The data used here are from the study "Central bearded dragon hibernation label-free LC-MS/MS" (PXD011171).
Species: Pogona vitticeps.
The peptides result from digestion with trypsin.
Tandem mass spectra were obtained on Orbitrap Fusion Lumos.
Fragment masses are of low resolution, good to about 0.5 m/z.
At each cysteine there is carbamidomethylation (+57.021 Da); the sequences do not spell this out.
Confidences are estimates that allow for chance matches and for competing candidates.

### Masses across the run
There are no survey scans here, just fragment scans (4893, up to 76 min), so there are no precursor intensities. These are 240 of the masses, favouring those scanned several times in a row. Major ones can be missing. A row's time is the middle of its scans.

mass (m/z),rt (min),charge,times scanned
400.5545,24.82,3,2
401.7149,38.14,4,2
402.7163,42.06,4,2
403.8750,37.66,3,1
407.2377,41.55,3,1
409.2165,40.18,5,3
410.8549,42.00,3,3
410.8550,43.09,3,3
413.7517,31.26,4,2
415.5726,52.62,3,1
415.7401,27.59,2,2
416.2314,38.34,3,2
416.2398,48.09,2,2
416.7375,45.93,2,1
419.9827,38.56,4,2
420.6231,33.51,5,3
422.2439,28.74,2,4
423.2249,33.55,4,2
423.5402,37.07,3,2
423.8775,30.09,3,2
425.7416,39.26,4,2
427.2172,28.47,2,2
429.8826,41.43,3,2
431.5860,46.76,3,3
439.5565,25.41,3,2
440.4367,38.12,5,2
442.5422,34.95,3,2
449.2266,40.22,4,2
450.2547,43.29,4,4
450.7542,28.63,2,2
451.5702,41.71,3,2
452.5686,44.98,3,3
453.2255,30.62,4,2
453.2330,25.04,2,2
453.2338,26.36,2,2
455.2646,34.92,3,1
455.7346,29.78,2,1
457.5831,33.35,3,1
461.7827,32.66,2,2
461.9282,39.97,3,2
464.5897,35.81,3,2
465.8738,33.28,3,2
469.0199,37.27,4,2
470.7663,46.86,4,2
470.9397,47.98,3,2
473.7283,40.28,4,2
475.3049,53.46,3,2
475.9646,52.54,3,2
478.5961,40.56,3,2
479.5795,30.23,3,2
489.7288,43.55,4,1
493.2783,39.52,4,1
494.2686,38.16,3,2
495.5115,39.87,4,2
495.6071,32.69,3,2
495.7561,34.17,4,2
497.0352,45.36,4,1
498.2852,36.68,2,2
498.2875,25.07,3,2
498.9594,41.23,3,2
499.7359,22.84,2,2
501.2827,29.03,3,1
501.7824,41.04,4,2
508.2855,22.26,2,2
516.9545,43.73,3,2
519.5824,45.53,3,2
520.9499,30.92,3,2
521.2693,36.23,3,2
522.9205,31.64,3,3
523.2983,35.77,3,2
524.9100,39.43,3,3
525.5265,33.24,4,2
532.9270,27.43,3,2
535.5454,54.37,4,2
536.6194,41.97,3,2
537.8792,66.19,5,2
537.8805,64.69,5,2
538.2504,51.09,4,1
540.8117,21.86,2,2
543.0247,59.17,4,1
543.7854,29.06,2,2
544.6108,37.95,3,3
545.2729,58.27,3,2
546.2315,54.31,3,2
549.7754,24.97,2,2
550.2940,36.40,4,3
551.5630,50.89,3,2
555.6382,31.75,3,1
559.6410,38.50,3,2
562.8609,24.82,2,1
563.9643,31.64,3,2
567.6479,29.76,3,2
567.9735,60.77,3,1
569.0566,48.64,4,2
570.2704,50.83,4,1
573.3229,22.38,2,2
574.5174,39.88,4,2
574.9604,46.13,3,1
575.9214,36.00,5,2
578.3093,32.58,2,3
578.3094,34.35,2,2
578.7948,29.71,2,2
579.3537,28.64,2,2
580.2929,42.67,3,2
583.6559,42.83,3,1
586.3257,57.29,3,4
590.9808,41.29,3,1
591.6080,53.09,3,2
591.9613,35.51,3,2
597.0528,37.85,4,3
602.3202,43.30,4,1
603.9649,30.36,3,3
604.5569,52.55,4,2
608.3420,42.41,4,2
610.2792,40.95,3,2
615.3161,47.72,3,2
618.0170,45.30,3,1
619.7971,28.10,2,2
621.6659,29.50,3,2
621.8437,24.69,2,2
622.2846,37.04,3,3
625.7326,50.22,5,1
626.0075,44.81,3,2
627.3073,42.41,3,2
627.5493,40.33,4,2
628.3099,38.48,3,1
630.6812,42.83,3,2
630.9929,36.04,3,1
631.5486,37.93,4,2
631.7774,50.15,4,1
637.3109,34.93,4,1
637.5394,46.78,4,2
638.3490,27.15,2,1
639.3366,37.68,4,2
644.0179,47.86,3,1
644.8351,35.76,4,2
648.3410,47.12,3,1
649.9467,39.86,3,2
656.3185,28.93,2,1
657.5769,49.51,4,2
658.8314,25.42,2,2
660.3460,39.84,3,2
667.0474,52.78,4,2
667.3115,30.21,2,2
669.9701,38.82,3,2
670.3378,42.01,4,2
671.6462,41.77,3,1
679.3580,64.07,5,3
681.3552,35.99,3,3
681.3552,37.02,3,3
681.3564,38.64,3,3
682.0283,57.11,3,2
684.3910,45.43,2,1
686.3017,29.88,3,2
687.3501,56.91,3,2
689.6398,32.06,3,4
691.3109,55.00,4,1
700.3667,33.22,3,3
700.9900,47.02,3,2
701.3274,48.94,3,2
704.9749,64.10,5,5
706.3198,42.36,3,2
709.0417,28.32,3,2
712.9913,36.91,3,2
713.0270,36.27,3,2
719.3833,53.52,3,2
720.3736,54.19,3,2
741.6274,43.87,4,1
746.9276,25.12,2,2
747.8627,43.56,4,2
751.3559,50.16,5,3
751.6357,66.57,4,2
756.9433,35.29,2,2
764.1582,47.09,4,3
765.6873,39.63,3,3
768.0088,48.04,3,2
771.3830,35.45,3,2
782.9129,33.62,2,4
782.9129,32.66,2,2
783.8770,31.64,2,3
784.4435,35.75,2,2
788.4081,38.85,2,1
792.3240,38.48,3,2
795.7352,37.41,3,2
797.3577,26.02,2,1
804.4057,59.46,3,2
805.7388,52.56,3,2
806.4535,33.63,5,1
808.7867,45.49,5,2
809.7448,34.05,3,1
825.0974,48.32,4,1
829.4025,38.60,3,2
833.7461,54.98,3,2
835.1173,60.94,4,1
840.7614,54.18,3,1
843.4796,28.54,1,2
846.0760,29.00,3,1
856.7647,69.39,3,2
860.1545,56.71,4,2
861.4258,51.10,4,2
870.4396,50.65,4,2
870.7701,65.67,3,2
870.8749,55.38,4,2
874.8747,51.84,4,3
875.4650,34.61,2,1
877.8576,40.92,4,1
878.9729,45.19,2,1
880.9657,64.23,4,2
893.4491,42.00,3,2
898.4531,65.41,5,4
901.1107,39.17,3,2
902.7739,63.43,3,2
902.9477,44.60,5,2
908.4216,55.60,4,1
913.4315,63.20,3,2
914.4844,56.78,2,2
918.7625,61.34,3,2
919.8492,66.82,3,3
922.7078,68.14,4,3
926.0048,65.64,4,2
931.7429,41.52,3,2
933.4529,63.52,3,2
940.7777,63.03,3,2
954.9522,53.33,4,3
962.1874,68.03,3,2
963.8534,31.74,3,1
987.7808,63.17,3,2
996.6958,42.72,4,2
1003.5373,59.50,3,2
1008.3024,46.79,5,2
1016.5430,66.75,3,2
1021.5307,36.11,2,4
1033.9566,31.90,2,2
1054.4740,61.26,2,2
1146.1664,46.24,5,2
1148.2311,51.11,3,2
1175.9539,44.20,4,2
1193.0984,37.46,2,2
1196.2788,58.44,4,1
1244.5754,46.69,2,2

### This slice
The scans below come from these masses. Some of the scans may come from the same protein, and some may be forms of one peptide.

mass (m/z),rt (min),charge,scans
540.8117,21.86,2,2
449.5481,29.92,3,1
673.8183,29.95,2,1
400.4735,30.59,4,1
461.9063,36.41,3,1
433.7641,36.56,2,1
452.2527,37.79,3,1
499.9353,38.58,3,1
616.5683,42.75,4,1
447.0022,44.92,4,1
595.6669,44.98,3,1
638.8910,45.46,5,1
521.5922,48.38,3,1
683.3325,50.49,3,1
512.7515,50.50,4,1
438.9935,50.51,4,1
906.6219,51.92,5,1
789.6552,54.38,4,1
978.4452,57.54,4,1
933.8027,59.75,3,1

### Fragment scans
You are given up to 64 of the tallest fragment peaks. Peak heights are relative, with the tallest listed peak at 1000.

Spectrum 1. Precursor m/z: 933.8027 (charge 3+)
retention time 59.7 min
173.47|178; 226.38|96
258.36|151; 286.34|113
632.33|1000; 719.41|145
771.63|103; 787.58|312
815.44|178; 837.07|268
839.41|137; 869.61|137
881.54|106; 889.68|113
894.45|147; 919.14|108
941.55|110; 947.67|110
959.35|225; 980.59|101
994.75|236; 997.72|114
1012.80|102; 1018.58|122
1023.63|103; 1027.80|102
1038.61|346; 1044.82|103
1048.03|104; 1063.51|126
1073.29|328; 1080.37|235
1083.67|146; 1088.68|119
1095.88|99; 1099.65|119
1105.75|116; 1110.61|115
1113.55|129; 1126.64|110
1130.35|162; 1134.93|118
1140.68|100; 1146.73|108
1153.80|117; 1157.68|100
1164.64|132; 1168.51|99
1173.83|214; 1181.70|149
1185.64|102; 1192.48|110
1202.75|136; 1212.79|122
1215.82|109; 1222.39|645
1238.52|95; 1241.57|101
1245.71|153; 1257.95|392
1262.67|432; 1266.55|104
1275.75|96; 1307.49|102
Peptide: WVAPSLASAEDVPVDPFEERAISSAR
Reliability: 99%
Interpreted peaks: 889.68 y8, 1018.58 y9, 1262.67 y11, 787.58 y14 2+, 837.07 y15 2+, 894.45 y16 2+, 959.35 y17 2+, 994.75 y18 2+, 1073.29 y20 2+, 1130.35 y21 2+, 1173.83 y22 2+, 1222.39 y23 2+, 1257.95 y24 2+, 1307.49 y25 2+, 286.34 b2, 1245.71 y11-NH3, 1181.70 b22-H2O 2+

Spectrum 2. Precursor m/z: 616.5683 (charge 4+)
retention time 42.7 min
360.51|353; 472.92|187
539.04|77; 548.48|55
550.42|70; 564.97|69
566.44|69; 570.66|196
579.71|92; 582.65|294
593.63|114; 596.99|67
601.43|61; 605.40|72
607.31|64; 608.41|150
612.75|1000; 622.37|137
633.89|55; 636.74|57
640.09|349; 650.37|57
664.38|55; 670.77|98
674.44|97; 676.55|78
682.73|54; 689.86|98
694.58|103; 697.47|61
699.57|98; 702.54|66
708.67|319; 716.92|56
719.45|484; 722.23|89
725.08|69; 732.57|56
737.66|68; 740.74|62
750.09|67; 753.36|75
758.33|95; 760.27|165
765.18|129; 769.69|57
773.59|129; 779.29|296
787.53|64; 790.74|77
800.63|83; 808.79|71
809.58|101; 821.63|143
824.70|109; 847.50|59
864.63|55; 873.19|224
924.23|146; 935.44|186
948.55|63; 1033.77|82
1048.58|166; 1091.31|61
Peptide: KGPNGYGFNLHSDKTKPGQYVR
Reliability: 99%
Interpreted peaks: 622.37 y5, 719.45 y6, 360.51 y6 2+, 847.50 y7, 948.55 y8, 640.09 y11 2+, 708.67 y12 2+, 472.92 y12 3+, 765.18 y13 2+, 924.23 y16 2+, 689.86 y18 3+, 1091.31 y19 2+, 760.27 y20 3+, 779.29 y21 3+, 674.44 b7, 935.44 b9, 1048.58 b10, 593.63 b11 2+, 694.58 b13 2+, 758.33 b14 2+, 873.19 b16 2+, 582.65 b16 3+, 605.40 y5-NH3, 699.57 y12-H2O 2+

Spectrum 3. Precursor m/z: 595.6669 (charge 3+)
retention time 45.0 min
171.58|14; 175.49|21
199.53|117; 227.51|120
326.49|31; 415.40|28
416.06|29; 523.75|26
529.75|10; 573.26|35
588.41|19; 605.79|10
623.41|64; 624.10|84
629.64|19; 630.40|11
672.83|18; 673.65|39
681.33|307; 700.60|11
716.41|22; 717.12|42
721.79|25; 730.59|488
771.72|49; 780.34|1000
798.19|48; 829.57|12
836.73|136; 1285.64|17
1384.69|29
Peptide: LLVVDAETDERLQKR
Reliability: 99%
Interpreted peaks: 175.49 y1, 415.40 y6 2+, 523.75 y8 2+, 623.41 y10 2+, 681.33 y11 2+, 730.59 y12 2+, 780.34 y13 2+, 836.73 y14 2+, 227.51 b2, 326.49 b3, 721.79 y12-H2O 2+, 199.53 a2

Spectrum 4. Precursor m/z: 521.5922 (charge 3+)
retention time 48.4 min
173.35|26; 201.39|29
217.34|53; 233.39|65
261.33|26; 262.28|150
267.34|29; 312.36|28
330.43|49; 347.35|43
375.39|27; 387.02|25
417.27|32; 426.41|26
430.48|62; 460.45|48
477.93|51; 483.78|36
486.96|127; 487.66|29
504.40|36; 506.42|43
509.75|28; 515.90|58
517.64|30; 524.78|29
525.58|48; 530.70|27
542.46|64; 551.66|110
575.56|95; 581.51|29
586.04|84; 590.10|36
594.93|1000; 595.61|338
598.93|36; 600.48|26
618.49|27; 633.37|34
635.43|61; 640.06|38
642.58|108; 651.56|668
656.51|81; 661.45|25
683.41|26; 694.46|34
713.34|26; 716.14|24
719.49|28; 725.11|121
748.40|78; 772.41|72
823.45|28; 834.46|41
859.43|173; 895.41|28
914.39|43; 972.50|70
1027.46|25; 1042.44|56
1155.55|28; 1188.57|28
Peptide: LM[Oxidation]HSSSLNNTSISR
Reliability: 80%
Interpreted peaks: 262.28 y2, 375.39 y3, 725.11 y13 2+, 772.41 b7, 551.66 b10 2+, 1188.57 b11, 594.93 b11 2+, 651.56 b12 2+, 586.04 b11-H2O 2+

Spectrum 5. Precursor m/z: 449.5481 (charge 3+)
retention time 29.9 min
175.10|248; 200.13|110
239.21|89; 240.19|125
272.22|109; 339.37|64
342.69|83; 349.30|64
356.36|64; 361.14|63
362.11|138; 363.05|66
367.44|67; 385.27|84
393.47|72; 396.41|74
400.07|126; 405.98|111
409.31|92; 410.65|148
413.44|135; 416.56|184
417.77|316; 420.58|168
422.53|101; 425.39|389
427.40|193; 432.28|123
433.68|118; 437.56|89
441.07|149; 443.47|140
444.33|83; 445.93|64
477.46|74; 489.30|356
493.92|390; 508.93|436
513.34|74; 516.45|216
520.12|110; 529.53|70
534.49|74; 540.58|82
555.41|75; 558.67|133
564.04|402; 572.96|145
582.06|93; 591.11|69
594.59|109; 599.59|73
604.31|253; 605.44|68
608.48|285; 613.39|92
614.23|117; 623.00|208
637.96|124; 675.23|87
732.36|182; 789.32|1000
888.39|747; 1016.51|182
Peptide: MAQKVGGADGCPR
Reliability: 99%
Interpreted peaks: 175.10 y1, 272.22 y2, 432.28 y3, 489.30 y4, 604.31 y5, 675.23 y6, 732.36 y7, 789.32 y8, 888.39 y9, 1016.51 y10, 508.93 y10 2+, 572.96 y11 2+, 608.48 y12 2+, 564.04 y11-H2O 2+, 605.44 y5 isotope

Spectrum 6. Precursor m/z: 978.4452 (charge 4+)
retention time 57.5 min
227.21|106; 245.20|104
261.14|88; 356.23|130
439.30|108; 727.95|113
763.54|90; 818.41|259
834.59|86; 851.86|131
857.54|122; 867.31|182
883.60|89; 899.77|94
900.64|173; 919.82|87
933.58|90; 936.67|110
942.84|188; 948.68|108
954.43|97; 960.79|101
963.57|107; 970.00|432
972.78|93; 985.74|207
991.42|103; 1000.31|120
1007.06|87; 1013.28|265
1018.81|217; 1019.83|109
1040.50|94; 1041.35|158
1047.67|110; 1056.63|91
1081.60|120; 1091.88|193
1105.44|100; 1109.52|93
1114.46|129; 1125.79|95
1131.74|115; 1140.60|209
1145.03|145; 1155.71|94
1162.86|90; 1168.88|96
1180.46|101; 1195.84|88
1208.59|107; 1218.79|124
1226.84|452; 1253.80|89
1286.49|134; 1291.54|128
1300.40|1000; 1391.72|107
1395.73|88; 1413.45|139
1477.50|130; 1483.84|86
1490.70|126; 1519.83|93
Peptide: YFECQPKYGAFVKPQHVTVGDFPEETYGLEDEM
Reliability: 90%
Interpreted peaks: 1391.72 b11, 1490.70 b12, 991.42 b16 2+, 1040.50 b17 2+, 1140.60 b19 2+, 1226.84 b21 2+, 1300.40 b22 2+, 867.31 b22 3+, 899.77 b23 3+, 1413.45 b24 2+, 985.74 b25 3+, 261.14 y2-H2O, 1131.74 b19-H2O 2+

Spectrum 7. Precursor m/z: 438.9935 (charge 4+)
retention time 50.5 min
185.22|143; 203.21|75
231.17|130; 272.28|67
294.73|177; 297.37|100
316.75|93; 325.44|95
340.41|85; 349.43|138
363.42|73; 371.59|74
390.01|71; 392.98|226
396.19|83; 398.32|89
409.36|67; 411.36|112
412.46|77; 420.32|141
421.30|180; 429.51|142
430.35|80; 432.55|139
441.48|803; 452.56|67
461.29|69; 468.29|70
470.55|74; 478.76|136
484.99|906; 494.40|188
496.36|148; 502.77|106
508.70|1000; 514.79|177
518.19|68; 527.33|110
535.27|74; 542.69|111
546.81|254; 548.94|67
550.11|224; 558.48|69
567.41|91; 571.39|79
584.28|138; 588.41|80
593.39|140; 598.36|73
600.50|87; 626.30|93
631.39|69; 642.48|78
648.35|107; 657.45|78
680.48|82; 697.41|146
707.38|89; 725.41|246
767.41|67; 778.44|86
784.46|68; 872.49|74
Peptide: no reliable match

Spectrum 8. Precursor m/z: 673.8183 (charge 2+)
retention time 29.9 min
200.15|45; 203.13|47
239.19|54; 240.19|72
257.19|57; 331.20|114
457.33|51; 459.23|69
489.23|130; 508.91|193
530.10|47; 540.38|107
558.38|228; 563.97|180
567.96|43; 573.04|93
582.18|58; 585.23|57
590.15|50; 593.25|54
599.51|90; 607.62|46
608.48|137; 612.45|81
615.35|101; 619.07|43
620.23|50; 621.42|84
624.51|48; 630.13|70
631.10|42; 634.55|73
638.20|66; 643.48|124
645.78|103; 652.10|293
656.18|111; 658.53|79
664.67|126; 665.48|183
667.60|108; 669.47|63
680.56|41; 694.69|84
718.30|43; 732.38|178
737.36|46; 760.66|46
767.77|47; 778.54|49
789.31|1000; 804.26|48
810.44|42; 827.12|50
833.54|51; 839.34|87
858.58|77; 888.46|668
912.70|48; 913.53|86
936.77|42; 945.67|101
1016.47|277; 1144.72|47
Same neutral mass as scan 5, at another charge and at about the same time. Recurring here: scan 5's y4, y7, y8, y9, y10, y10 2+, y11 2+ and y12 2+.
Peptide: MAQKVGGADGCPR
Reliability: 99%
Interpreted peaks: 489.23 y4, 732.38 y7, 789.31 y8, 888.46 y9, 1016.47 y10, 508.91 y10 2+, 573.04 y11 2+, 608.48 y12 2+, 203.13 b2, 331.20 b3, 459.23 b4, 558.38 b5, 615.35 b6, 858.58 b9, 563.97 y11-H2O 2+, 599.51 y12-H2O 2+, 540.38 b5-H2O, 664.67 p-H2O 2+

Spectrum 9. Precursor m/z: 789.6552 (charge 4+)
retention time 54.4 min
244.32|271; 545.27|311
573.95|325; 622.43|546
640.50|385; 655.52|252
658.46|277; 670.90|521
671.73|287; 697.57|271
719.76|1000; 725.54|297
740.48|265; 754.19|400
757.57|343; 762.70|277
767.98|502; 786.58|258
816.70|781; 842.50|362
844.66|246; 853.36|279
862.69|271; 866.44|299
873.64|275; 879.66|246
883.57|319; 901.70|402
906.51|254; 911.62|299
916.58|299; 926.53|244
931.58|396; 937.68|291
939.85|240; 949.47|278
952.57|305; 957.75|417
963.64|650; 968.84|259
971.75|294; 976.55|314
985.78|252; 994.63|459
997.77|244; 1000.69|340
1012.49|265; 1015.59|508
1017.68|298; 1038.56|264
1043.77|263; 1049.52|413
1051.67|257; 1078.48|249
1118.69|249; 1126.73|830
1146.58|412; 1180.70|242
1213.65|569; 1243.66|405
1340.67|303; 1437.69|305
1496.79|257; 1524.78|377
Peptide: SSQLDLRTNPTPTLPPPPPPPMSTFSSHR
Reliability: 90%
Interpreted peaks: 952.57 y8, 1049.52 y9, 1146.58 y10, 573.95 y10 2+, 1243.66 y11, 622.43 y11 2+, 1340.67 y12, 670.90 y12 2+, 1437.69 y13, 767.98 y14 2+, 816.70 y15 2+, 1015.59 b9, 1213.65 b11, 1524.78 b14, 994.63 y27 3+ or b28 3+

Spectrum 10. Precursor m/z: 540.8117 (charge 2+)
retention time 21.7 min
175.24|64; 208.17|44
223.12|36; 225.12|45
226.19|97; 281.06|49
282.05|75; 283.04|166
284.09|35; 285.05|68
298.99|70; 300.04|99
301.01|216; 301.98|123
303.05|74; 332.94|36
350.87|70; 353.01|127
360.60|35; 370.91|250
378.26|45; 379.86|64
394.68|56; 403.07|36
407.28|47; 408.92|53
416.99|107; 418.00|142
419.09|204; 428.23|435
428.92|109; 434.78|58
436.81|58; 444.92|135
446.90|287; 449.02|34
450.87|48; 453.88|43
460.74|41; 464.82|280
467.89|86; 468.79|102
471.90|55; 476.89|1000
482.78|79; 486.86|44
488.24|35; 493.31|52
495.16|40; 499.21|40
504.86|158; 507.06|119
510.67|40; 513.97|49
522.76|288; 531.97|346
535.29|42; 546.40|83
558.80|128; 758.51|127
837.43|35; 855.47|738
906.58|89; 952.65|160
Peptide: none found

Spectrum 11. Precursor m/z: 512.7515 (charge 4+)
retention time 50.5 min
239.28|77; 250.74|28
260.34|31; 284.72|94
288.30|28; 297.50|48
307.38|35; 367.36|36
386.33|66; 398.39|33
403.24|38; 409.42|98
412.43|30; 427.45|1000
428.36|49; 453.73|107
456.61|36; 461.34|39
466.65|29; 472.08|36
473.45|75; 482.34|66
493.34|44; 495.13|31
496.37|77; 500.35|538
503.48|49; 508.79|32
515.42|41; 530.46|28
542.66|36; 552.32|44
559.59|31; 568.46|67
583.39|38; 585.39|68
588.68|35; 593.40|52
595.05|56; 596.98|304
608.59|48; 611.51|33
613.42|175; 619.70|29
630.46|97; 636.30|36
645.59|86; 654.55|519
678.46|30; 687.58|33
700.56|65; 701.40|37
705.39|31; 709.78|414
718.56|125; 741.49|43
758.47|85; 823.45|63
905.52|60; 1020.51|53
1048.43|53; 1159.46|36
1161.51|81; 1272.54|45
Peptide: HTFNIQDGDDFQDRVLK
Reliability: 99%
Interpreted peaks: 260.34 y2, 515.42 y4, 630.46 y5, 758.47 y6, 453.73 y7 2+, 1020.51 y8, 568.46 y9 2+, 596.98 y10 2+, 654.55 y11 2+, 718.56 y12 2+, 239.28 b2, 386.33 b3, 500.35 b4, 613.42 b5, 709.78 b12 2+, 482.34 b4-H2O, 645.59 y11-H2O 2+ or b11 2+

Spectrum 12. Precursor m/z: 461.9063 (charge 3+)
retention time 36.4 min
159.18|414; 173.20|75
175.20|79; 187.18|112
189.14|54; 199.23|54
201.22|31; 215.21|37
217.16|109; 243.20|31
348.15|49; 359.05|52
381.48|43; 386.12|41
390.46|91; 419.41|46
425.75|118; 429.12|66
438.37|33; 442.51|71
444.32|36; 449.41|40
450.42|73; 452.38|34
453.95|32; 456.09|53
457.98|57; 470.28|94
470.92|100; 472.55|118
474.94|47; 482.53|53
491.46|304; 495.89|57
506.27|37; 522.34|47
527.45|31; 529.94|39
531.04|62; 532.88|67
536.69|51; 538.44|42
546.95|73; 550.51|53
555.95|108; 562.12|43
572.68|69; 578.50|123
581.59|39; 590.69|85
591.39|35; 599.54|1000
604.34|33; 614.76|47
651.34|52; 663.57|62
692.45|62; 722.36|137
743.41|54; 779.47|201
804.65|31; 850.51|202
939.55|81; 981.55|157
Peptide: SVSEMASNKFKR
Reliability: 99%
Interpreted peaks: 175.20 y1, 450.42 y3, 578.50 y4, 779.47 y6, 390.46 y6 2+, 850.51 y7, 425.75 y7 2+, 981.55 y8, 491.46 y8 2+, 555.95 y9 2+, 599.54 y10 2+, 187.18 b2, 159.18 a2

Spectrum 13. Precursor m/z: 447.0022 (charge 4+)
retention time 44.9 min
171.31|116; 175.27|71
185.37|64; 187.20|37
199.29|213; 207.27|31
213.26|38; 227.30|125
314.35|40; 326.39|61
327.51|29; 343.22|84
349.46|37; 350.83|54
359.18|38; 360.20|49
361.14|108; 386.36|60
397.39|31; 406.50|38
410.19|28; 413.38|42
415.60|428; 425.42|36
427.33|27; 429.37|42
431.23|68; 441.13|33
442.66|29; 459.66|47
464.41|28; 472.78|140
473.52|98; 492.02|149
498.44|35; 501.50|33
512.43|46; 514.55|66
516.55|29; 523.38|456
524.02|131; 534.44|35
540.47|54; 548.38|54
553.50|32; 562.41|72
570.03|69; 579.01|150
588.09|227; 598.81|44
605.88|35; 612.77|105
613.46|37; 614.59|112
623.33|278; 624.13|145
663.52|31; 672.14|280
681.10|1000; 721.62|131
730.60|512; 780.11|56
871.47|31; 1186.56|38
Same neutral mass as scan 3, at another charge and at about the same time. Shared peaks include that scan's b3, y1, y6 2+, y8 2+, y10 2+, y11 2+, y12 2+ and y13 2+.
Peptide: LLVVDAETDERLQKR
Reliability: 99%
Interpreted peaks: 175.27 y1, 431.23 y3, 350.83 y5 2+, 415.60 y6 2+, 472.78 y7 2+, 523.38 y8 2+, 588.09 y9 2+, 623.33 y10 2+, 681.10 y11 2+, 730.60 y12 2+, 780.11 y13 2+, 227.30 b2, 326.39 b3, 425.42 b4, 540.47 b5, 413.38 y3-H2O, 579.01 y9-H2O 2+, 614.59 y10-H2O 2+, 672.14 y11-H2O 2+, 721.62 y12-H2O 2+, 199.29 a2, 612.77 b11-H2O 2+ or b11-NH3 2+

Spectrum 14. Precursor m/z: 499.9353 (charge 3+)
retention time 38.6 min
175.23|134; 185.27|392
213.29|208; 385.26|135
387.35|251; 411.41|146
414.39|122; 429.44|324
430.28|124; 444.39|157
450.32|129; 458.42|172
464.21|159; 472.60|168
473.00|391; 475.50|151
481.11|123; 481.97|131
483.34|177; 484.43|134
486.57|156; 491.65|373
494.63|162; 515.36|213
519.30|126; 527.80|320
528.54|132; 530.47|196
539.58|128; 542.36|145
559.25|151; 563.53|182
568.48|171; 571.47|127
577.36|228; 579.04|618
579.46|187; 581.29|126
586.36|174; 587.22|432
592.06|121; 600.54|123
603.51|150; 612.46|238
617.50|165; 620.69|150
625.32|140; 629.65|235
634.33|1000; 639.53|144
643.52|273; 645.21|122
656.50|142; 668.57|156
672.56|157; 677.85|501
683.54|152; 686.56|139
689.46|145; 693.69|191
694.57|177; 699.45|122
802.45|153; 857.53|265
Peptide: LVEPDSPAEKSGLR
Reliability: 99%
Interpreted peaks: 175.23 y1, 689.46 y6, 857.53 y8, 473.00 y9 2+, 530.47 y10 2+, 579.04 y11 2+, 643.52 y12 2+, 213.29 b2, 577.36 b11 2+, 542.36 y5-H2O, 185.27 a2, 429.44 y8 2+ or y12 3+

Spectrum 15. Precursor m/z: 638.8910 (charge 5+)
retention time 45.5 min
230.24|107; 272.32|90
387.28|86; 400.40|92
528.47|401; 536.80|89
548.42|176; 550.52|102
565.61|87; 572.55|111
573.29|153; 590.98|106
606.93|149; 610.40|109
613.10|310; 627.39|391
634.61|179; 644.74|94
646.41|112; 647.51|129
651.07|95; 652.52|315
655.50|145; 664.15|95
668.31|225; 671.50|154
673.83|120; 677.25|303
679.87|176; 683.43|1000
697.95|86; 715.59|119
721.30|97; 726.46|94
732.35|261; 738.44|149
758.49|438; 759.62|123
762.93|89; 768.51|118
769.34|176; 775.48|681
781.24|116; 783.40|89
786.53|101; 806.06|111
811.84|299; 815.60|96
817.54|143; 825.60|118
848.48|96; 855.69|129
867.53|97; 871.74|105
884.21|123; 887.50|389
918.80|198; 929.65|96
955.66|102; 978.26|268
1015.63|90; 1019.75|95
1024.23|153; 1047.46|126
Peptide: HCDARPLMQAEKPDEGPNPCEMVQQPR
Reliability: 99%
Interpreted peaks: 272.32 y2, 400.40 y3, 528.47 y4, 627.39 y5, 758.49 y6, 887.50 y7, 1047.46 y8, 590.98 b10 2+, 655.50 b11 2+, 825.60 b14 2+, 918.80 b16 2+, 613.10 b16 3+, 1024.23 b18 2+, 683.43 b18 3+, 610.40 y5-NH3, 759.62 y6 isotope

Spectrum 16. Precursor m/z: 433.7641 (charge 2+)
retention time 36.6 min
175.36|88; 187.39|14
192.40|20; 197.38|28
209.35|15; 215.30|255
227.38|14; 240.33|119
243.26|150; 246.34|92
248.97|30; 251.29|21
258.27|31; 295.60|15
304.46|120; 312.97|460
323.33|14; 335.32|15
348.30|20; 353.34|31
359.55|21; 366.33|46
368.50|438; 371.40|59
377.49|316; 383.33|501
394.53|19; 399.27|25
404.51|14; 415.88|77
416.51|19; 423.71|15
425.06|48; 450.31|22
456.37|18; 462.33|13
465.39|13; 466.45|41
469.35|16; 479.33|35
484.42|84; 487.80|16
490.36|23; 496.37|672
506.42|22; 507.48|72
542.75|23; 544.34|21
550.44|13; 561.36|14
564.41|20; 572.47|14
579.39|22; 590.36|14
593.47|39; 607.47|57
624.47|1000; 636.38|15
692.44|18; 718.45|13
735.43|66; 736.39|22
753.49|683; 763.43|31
Peptide: LEHARIK
Reliability: 40%
Next best: IEKALHR (confidence 10%); EIKALHR (confidence 5%)
Interpreted peaks under the best match: 624.47 y5, 312.97 y5 2+, 753.49 y6, 377.49 y6 2+, 243.26 b2, 399.27 y3-NH3, 735.43 y6-H2O, 215.30 a2, 579.39 a5

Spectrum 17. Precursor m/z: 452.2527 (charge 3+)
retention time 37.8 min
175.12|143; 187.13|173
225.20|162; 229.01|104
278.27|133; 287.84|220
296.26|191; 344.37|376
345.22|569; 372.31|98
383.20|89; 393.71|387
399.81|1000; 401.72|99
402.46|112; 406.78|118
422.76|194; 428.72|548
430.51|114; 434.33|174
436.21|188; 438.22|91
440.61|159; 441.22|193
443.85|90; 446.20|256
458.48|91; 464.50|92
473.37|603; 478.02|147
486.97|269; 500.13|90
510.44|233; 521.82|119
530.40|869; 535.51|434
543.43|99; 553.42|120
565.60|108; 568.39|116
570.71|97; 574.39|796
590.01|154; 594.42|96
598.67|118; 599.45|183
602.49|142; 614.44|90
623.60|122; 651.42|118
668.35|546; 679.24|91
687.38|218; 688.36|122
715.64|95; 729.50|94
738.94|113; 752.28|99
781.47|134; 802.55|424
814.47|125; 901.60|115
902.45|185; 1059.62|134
Peptide: ASHSAVDITKVAR
Reliability: 99%
Interpreted peaks: 175.12 y1, 345.22 y3, 473.37 y4, 574.39 y5, 287.84 y5 2+, 344.37 y6 2+, 802.55 y7, 401.72 y7 2+, 901.60 y8, 486.97 y9 2+, 1059.62 y10, 530.40 y10 2+, 399.81 y11 3+, 428.72 y12 3+, 296.26 b3, 383.20 b4, 553.42 b6, 668.35 b7, 781.47 b8, 436.21 b5-H2O

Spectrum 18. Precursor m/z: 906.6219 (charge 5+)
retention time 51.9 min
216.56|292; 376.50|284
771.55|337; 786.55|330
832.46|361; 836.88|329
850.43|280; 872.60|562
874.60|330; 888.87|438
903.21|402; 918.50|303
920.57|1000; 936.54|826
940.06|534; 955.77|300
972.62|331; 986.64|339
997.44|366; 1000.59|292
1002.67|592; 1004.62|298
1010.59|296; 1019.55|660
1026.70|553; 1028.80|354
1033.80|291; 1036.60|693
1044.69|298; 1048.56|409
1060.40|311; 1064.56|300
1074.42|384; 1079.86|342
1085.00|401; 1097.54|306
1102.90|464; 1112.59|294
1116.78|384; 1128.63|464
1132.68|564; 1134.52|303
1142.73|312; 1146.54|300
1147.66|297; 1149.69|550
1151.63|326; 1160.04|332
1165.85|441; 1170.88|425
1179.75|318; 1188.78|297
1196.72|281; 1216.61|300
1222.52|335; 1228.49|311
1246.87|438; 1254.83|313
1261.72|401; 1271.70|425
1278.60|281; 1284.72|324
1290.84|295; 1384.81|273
Peptide: none found

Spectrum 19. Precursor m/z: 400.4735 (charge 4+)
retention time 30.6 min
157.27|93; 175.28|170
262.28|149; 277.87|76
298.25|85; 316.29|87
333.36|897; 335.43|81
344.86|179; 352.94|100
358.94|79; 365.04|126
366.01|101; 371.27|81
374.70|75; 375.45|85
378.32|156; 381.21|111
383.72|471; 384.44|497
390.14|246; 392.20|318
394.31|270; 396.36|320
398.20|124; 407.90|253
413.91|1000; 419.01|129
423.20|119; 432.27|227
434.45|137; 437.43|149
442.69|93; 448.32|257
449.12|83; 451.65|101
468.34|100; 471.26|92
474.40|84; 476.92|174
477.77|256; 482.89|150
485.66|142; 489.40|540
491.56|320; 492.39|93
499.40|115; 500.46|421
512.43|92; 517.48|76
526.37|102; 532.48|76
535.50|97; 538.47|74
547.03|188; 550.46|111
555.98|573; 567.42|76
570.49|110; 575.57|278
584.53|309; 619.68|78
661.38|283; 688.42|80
Peptide: QIRRPDESKGVASR
Reliability: 99%
Interpreted peaks: 175.28 y1, 262.28 y2, 333.36 y3, 432.27 y4, 489.40 y5, 352.94 y7 2+, 277.87 b4 2+, 383.72 b6 2+, 448.32 b7 2+, 555.98 b9 2+, 584.53 b10 2+, 396.36 p-H2O 4+

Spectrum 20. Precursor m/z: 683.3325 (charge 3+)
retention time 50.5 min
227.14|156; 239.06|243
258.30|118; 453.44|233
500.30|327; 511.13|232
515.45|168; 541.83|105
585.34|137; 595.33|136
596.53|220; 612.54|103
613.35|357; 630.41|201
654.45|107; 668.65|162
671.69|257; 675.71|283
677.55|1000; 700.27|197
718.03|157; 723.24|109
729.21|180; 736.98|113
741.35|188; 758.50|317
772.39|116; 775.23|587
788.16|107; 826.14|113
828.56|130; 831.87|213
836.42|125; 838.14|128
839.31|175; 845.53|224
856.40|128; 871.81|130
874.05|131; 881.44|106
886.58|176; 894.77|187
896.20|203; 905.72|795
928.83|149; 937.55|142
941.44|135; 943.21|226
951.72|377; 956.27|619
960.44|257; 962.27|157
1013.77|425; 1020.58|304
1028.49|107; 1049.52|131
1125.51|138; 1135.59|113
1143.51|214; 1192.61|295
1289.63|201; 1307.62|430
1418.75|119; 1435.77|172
Same neutral mass as scan 11, in a different charge state and at about the same time. The peaks in common include that scan's b4, b5, y4, y5, y6, y7 2+, y8 and y11 2+.
Peptide: HTFNIQDGDDFQDRVLK
Reliability: 99%
Interpreted peaks: 515.45 y4, 258.30 y4 2+, 630.41 y5, 758.50 y6, 453.44 y7 2+, 1020.58 y8, 1135.59 y9, 1192.61 y10, 1307.62 y11, 654.45 y11 2+, 1435.77 y12, 775.23 y13 2+, 831.87 y14 2+, 905.72 y15 2+, 956.27 y16 2+, 239.06 b2, 500.30 b4, 613.35 b5, 741.35 b6, 856.40 b7, 1028.49 b9, 1143.51 b10, 845.53 b14 2+, 951.72 b16 2+, 1289.63 y11-H2O, 595.33 b5-H2O, 1125.51 b10-H2O, 836.42 b14-H2O 2+, 585.34 a5, 511.13 y8 2+ or y13-H2O 3+, 1418.75 b12 or y12-NH3, 677.55 p-H2O 3+

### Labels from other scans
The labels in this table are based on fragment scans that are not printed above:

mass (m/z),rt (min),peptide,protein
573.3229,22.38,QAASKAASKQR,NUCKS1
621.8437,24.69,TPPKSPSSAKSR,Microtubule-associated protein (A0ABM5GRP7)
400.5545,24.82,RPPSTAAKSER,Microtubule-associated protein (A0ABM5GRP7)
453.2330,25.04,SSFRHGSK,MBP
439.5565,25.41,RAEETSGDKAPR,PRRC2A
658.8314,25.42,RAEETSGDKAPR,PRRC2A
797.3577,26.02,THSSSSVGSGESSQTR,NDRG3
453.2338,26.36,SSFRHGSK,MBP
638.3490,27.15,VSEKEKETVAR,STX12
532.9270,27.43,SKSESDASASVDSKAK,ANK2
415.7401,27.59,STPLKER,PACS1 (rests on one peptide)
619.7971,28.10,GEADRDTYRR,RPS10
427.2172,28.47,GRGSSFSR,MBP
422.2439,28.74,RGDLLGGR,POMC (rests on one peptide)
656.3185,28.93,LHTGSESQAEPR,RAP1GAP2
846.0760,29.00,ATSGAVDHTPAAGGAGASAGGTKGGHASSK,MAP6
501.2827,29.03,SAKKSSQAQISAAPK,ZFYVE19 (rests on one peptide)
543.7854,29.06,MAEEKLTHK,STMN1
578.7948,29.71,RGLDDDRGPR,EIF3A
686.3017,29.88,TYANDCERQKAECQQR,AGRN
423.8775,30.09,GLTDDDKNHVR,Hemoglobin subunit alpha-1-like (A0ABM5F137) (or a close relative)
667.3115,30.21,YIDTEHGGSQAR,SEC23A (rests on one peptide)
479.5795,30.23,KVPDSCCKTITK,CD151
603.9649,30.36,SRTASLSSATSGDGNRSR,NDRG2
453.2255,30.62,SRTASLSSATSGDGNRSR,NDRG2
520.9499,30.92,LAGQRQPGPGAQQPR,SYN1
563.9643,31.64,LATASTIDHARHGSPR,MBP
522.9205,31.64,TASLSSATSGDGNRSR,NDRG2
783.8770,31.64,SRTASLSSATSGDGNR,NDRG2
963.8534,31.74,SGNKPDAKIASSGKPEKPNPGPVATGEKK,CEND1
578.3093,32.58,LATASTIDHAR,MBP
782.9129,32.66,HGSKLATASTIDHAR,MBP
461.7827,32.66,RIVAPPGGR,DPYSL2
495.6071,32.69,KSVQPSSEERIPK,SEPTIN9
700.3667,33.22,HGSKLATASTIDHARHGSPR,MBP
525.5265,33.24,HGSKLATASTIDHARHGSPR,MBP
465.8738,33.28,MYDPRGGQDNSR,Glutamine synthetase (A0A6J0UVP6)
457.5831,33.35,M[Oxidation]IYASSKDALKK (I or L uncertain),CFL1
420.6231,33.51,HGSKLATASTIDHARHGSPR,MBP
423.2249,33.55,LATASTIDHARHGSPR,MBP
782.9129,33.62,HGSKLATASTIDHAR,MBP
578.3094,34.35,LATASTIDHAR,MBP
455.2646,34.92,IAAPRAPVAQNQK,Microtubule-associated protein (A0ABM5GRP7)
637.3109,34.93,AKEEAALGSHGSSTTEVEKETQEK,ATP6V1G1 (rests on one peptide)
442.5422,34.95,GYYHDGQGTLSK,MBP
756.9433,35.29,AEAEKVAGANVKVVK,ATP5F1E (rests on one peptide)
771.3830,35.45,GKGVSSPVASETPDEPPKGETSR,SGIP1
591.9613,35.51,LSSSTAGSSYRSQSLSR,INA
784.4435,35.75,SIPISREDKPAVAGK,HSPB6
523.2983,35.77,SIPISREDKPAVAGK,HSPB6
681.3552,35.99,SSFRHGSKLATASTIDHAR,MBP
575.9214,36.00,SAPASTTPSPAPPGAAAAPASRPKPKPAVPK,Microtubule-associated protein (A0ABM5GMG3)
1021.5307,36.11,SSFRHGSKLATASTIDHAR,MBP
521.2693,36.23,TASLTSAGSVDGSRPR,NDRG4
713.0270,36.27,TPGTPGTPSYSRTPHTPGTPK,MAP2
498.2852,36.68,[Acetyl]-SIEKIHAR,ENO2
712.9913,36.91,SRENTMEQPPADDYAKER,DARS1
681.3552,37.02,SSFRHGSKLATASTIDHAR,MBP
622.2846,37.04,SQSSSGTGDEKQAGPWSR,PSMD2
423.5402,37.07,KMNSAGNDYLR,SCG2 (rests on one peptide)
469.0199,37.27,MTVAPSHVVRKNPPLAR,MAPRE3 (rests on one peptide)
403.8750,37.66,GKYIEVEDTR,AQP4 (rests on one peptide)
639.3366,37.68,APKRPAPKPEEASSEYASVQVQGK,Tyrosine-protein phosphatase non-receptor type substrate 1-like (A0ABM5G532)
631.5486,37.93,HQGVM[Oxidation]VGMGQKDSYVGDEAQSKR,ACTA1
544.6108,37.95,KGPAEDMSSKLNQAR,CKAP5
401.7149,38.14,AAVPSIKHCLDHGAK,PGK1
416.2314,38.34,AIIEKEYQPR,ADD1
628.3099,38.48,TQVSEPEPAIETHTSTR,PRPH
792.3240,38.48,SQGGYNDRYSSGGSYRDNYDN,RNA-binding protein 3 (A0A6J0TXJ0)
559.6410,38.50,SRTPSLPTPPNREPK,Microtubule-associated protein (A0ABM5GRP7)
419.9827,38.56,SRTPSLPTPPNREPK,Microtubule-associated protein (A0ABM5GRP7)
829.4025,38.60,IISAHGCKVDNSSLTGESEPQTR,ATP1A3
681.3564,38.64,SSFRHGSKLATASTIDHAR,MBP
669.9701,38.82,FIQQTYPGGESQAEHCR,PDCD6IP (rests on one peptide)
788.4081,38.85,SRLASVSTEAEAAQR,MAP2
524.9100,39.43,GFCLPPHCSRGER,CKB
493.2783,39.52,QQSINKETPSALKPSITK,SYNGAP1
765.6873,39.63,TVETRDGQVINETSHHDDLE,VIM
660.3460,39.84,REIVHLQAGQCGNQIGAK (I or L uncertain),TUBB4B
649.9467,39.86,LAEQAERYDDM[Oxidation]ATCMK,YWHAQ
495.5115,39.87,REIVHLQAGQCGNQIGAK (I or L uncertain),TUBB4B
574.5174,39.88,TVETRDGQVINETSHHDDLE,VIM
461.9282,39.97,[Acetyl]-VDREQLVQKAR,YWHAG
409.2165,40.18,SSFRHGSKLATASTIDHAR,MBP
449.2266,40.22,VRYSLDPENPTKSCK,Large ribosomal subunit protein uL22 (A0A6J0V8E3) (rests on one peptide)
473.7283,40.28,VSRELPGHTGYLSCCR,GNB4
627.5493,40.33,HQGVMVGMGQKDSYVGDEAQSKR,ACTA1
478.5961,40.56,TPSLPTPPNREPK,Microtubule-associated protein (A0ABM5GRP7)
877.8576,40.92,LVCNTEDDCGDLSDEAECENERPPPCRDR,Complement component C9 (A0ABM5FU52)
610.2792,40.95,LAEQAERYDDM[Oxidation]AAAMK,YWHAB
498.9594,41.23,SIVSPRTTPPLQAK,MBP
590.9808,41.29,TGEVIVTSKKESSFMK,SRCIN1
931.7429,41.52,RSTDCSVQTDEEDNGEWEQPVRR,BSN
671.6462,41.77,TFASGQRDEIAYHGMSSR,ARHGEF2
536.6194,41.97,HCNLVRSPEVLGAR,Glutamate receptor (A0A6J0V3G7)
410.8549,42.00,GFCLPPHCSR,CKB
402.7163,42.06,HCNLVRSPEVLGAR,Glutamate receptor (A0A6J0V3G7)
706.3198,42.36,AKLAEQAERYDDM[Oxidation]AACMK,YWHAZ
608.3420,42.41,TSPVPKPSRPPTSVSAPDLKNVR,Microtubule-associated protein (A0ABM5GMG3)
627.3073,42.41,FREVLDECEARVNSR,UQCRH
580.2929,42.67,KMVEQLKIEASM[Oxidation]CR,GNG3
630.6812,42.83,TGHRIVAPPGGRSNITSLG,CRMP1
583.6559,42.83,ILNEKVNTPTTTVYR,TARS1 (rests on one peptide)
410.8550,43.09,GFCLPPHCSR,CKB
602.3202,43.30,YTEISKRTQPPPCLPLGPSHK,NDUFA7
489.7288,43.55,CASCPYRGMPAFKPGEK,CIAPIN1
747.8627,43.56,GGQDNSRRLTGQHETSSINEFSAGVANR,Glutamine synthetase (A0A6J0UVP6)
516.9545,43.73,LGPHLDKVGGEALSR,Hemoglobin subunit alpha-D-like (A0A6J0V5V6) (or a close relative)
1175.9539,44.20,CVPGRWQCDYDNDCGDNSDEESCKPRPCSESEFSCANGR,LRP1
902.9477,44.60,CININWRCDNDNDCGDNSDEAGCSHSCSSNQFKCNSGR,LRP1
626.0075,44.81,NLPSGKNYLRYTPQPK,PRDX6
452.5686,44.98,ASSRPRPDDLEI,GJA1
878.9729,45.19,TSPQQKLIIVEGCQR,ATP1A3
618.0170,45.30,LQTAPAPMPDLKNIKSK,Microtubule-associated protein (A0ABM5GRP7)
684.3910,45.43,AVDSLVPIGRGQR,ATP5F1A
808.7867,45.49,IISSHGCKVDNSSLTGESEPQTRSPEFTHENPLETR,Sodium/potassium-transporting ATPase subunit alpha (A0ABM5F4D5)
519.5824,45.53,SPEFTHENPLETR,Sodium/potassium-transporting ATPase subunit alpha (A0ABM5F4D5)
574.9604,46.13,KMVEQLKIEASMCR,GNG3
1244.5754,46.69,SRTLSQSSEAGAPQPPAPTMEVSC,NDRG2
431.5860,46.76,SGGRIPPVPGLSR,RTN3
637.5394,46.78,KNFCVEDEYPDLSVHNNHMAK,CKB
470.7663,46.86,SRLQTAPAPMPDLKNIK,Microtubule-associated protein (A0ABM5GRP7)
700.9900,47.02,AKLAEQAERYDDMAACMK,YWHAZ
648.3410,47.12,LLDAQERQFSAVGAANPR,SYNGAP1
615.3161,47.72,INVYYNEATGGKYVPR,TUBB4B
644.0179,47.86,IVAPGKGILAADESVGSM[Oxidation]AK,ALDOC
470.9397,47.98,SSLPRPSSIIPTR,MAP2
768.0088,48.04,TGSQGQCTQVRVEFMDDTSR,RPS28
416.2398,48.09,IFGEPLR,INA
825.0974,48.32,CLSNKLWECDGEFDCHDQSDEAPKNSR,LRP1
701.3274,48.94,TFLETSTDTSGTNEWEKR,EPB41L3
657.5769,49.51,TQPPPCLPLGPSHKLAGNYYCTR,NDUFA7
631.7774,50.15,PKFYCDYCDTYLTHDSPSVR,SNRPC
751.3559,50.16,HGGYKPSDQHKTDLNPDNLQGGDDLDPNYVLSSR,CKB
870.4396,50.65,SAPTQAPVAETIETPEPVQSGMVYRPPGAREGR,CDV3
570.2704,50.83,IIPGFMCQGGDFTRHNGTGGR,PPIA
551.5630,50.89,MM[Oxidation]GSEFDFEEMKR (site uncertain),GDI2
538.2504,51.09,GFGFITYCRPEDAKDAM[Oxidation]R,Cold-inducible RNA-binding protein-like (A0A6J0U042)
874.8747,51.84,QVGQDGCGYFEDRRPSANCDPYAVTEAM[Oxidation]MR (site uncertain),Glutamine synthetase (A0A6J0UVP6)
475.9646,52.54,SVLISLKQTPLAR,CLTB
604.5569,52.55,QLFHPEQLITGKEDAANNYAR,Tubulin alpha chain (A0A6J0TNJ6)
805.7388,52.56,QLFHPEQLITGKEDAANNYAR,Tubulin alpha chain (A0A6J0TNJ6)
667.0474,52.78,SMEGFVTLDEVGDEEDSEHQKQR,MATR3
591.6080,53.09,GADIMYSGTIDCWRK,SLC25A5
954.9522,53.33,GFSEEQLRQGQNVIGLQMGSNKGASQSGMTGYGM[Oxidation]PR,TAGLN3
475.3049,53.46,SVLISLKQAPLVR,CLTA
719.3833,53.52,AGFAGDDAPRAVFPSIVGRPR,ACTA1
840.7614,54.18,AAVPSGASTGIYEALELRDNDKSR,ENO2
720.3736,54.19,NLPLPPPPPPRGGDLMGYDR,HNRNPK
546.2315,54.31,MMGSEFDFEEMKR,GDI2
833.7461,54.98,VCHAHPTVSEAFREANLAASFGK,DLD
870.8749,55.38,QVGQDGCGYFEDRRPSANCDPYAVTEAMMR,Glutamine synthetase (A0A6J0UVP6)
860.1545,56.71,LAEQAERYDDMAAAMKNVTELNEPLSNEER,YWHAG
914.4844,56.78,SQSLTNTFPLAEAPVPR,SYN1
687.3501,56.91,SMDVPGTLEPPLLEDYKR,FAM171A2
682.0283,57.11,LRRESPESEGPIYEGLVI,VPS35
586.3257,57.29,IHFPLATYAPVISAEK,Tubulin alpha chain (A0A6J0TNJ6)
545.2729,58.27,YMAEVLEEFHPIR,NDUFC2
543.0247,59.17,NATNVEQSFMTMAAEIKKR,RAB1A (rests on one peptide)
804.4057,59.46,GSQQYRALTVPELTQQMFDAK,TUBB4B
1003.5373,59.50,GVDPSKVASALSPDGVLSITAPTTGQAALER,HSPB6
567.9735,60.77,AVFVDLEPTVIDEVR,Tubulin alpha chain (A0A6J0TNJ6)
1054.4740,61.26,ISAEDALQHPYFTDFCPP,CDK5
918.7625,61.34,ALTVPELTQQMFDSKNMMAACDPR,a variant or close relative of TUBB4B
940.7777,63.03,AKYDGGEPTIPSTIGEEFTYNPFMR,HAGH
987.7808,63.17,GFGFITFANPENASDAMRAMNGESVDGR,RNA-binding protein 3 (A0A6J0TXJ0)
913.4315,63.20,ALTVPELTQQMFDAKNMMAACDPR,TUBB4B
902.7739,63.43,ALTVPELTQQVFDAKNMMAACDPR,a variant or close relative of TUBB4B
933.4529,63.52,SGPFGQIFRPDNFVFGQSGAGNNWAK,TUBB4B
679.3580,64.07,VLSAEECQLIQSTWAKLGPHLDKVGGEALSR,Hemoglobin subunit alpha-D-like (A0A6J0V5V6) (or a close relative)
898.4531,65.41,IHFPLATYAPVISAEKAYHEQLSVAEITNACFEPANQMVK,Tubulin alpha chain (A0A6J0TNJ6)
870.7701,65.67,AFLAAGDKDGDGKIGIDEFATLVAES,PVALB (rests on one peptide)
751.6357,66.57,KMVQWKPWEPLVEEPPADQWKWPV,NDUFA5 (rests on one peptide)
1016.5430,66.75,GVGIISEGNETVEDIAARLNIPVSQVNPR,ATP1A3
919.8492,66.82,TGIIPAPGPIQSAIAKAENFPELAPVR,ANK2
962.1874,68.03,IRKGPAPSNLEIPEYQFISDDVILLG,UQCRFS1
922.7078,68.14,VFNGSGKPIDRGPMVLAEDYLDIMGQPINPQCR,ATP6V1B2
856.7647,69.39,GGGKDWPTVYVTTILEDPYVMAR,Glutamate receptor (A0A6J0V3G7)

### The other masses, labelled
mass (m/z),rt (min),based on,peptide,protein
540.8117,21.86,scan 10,not assigned,-
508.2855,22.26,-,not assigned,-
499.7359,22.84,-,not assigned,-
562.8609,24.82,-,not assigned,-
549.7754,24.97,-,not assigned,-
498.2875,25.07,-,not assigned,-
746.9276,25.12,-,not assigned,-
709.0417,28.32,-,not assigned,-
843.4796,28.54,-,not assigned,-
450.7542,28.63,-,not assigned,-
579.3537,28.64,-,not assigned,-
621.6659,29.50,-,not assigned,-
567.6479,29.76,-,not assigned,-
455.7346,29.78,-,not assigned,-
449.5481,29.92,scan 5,MAQKVGGADGCPR,CSRP1
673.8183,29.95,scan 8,MAQKVGGADGCPR,CSRP1
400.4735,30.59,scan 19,QIRRPDESKGVASR,GPHN
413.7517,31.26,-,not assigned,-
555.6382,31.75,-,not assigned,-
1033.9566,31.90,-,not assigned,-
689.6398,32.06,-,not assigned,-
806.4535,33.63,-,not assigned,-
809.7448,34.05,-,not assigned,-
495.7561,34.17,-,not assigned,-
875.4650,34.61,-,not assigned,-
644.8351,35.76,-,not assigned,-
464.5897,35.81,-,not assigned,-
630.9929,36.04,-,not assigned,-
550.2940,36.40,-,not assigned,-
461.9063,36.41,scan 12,SVSEMASNKFKR,PDE4B
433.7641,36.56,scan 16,LEHARIK (only a guess),-
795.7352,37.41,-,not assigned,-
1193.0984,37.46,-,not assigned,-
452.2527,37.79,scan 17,ASHSAVDITKVAR,GPHN
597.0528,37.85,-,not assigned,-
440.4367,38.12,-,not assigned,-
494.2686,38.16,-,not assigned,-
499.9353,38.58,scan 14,LVEPDSPAEKSGLR,NHERF1
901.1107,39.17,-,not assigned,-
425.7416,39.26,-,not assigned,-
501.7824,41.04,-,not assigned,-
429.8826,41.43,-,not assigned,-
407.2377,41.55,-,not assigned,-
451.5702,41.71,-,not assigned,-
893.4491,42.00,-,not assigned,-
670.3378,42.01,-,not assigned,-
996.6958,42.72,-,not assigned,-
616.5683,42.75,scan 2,KGPNGYGFNLHSDKTKPGQYVR,NHERF1
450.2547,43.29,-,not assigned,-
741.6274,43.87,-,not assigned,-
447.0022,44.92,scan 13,LLVVDAETDERLQKR,NHERF1
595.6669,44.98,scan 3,LLVVDAETDERLQKR,NHERF1
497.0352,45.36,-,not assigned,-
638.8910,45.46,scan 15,HCDARPLMQAEKPDEGPNPCEMVQQPR,CACNA2D1
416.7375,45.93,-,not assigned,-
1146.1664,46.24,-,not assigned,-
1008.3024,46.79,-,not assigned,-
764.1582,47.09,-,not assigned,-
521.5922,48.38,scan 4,LM[Oxidation]HSSSLNNTSISR (uncertain),"PDE4B, if the peptide is right"
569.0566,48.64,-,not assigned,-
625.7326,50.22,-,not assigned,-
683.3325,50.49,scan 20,HTFNIQDGDDFQDRVLK,TXN2
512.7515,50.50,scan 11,HTFNIQDGDDFQDRVLK,TXN2
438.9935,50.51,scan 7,not assigned,-
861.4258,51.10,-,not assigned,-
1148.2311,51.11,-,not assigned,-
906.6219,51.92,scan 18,not assigned,-
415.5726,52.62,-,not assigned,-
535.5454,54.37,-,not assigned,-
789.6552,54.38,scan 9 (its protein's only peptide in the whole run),SSQLDLRTNPTPTLPPPPPPPMSTFSSHR,WIPF3 (rests on one peptide)
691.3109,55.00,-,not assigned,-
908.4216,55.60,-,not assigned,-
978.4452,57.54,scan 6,YFECQPKYGAFVKPQHVTVGDFPEETYGLEDEM,TBCB
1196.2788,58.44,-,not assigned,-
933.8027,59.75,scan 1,WVAPSLASAEDVPVDPFEERAISSAR,SUGP2
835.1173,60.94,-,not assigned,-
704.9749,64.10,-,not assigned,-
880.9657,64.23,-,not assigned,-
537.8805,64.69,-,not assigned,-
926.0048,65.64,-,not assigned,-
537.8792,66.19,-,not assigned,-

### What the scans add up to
- Scans 2, 3, 13 and 14: 3 peptides of Na(+)/H(+) exchange regulatory cofactor NHE-RF (NHERF1, A0A6J0UPH4). These scans cover residues 42-55, 89-103 and 181-202 of its 376 residues.
- Scans 17 and 19: 2 peptides of Gephyrin isoform X1 (GPHN, A0ABM5F9V6). These scans cover residues 405-418 and 494-506 of its 928 residues.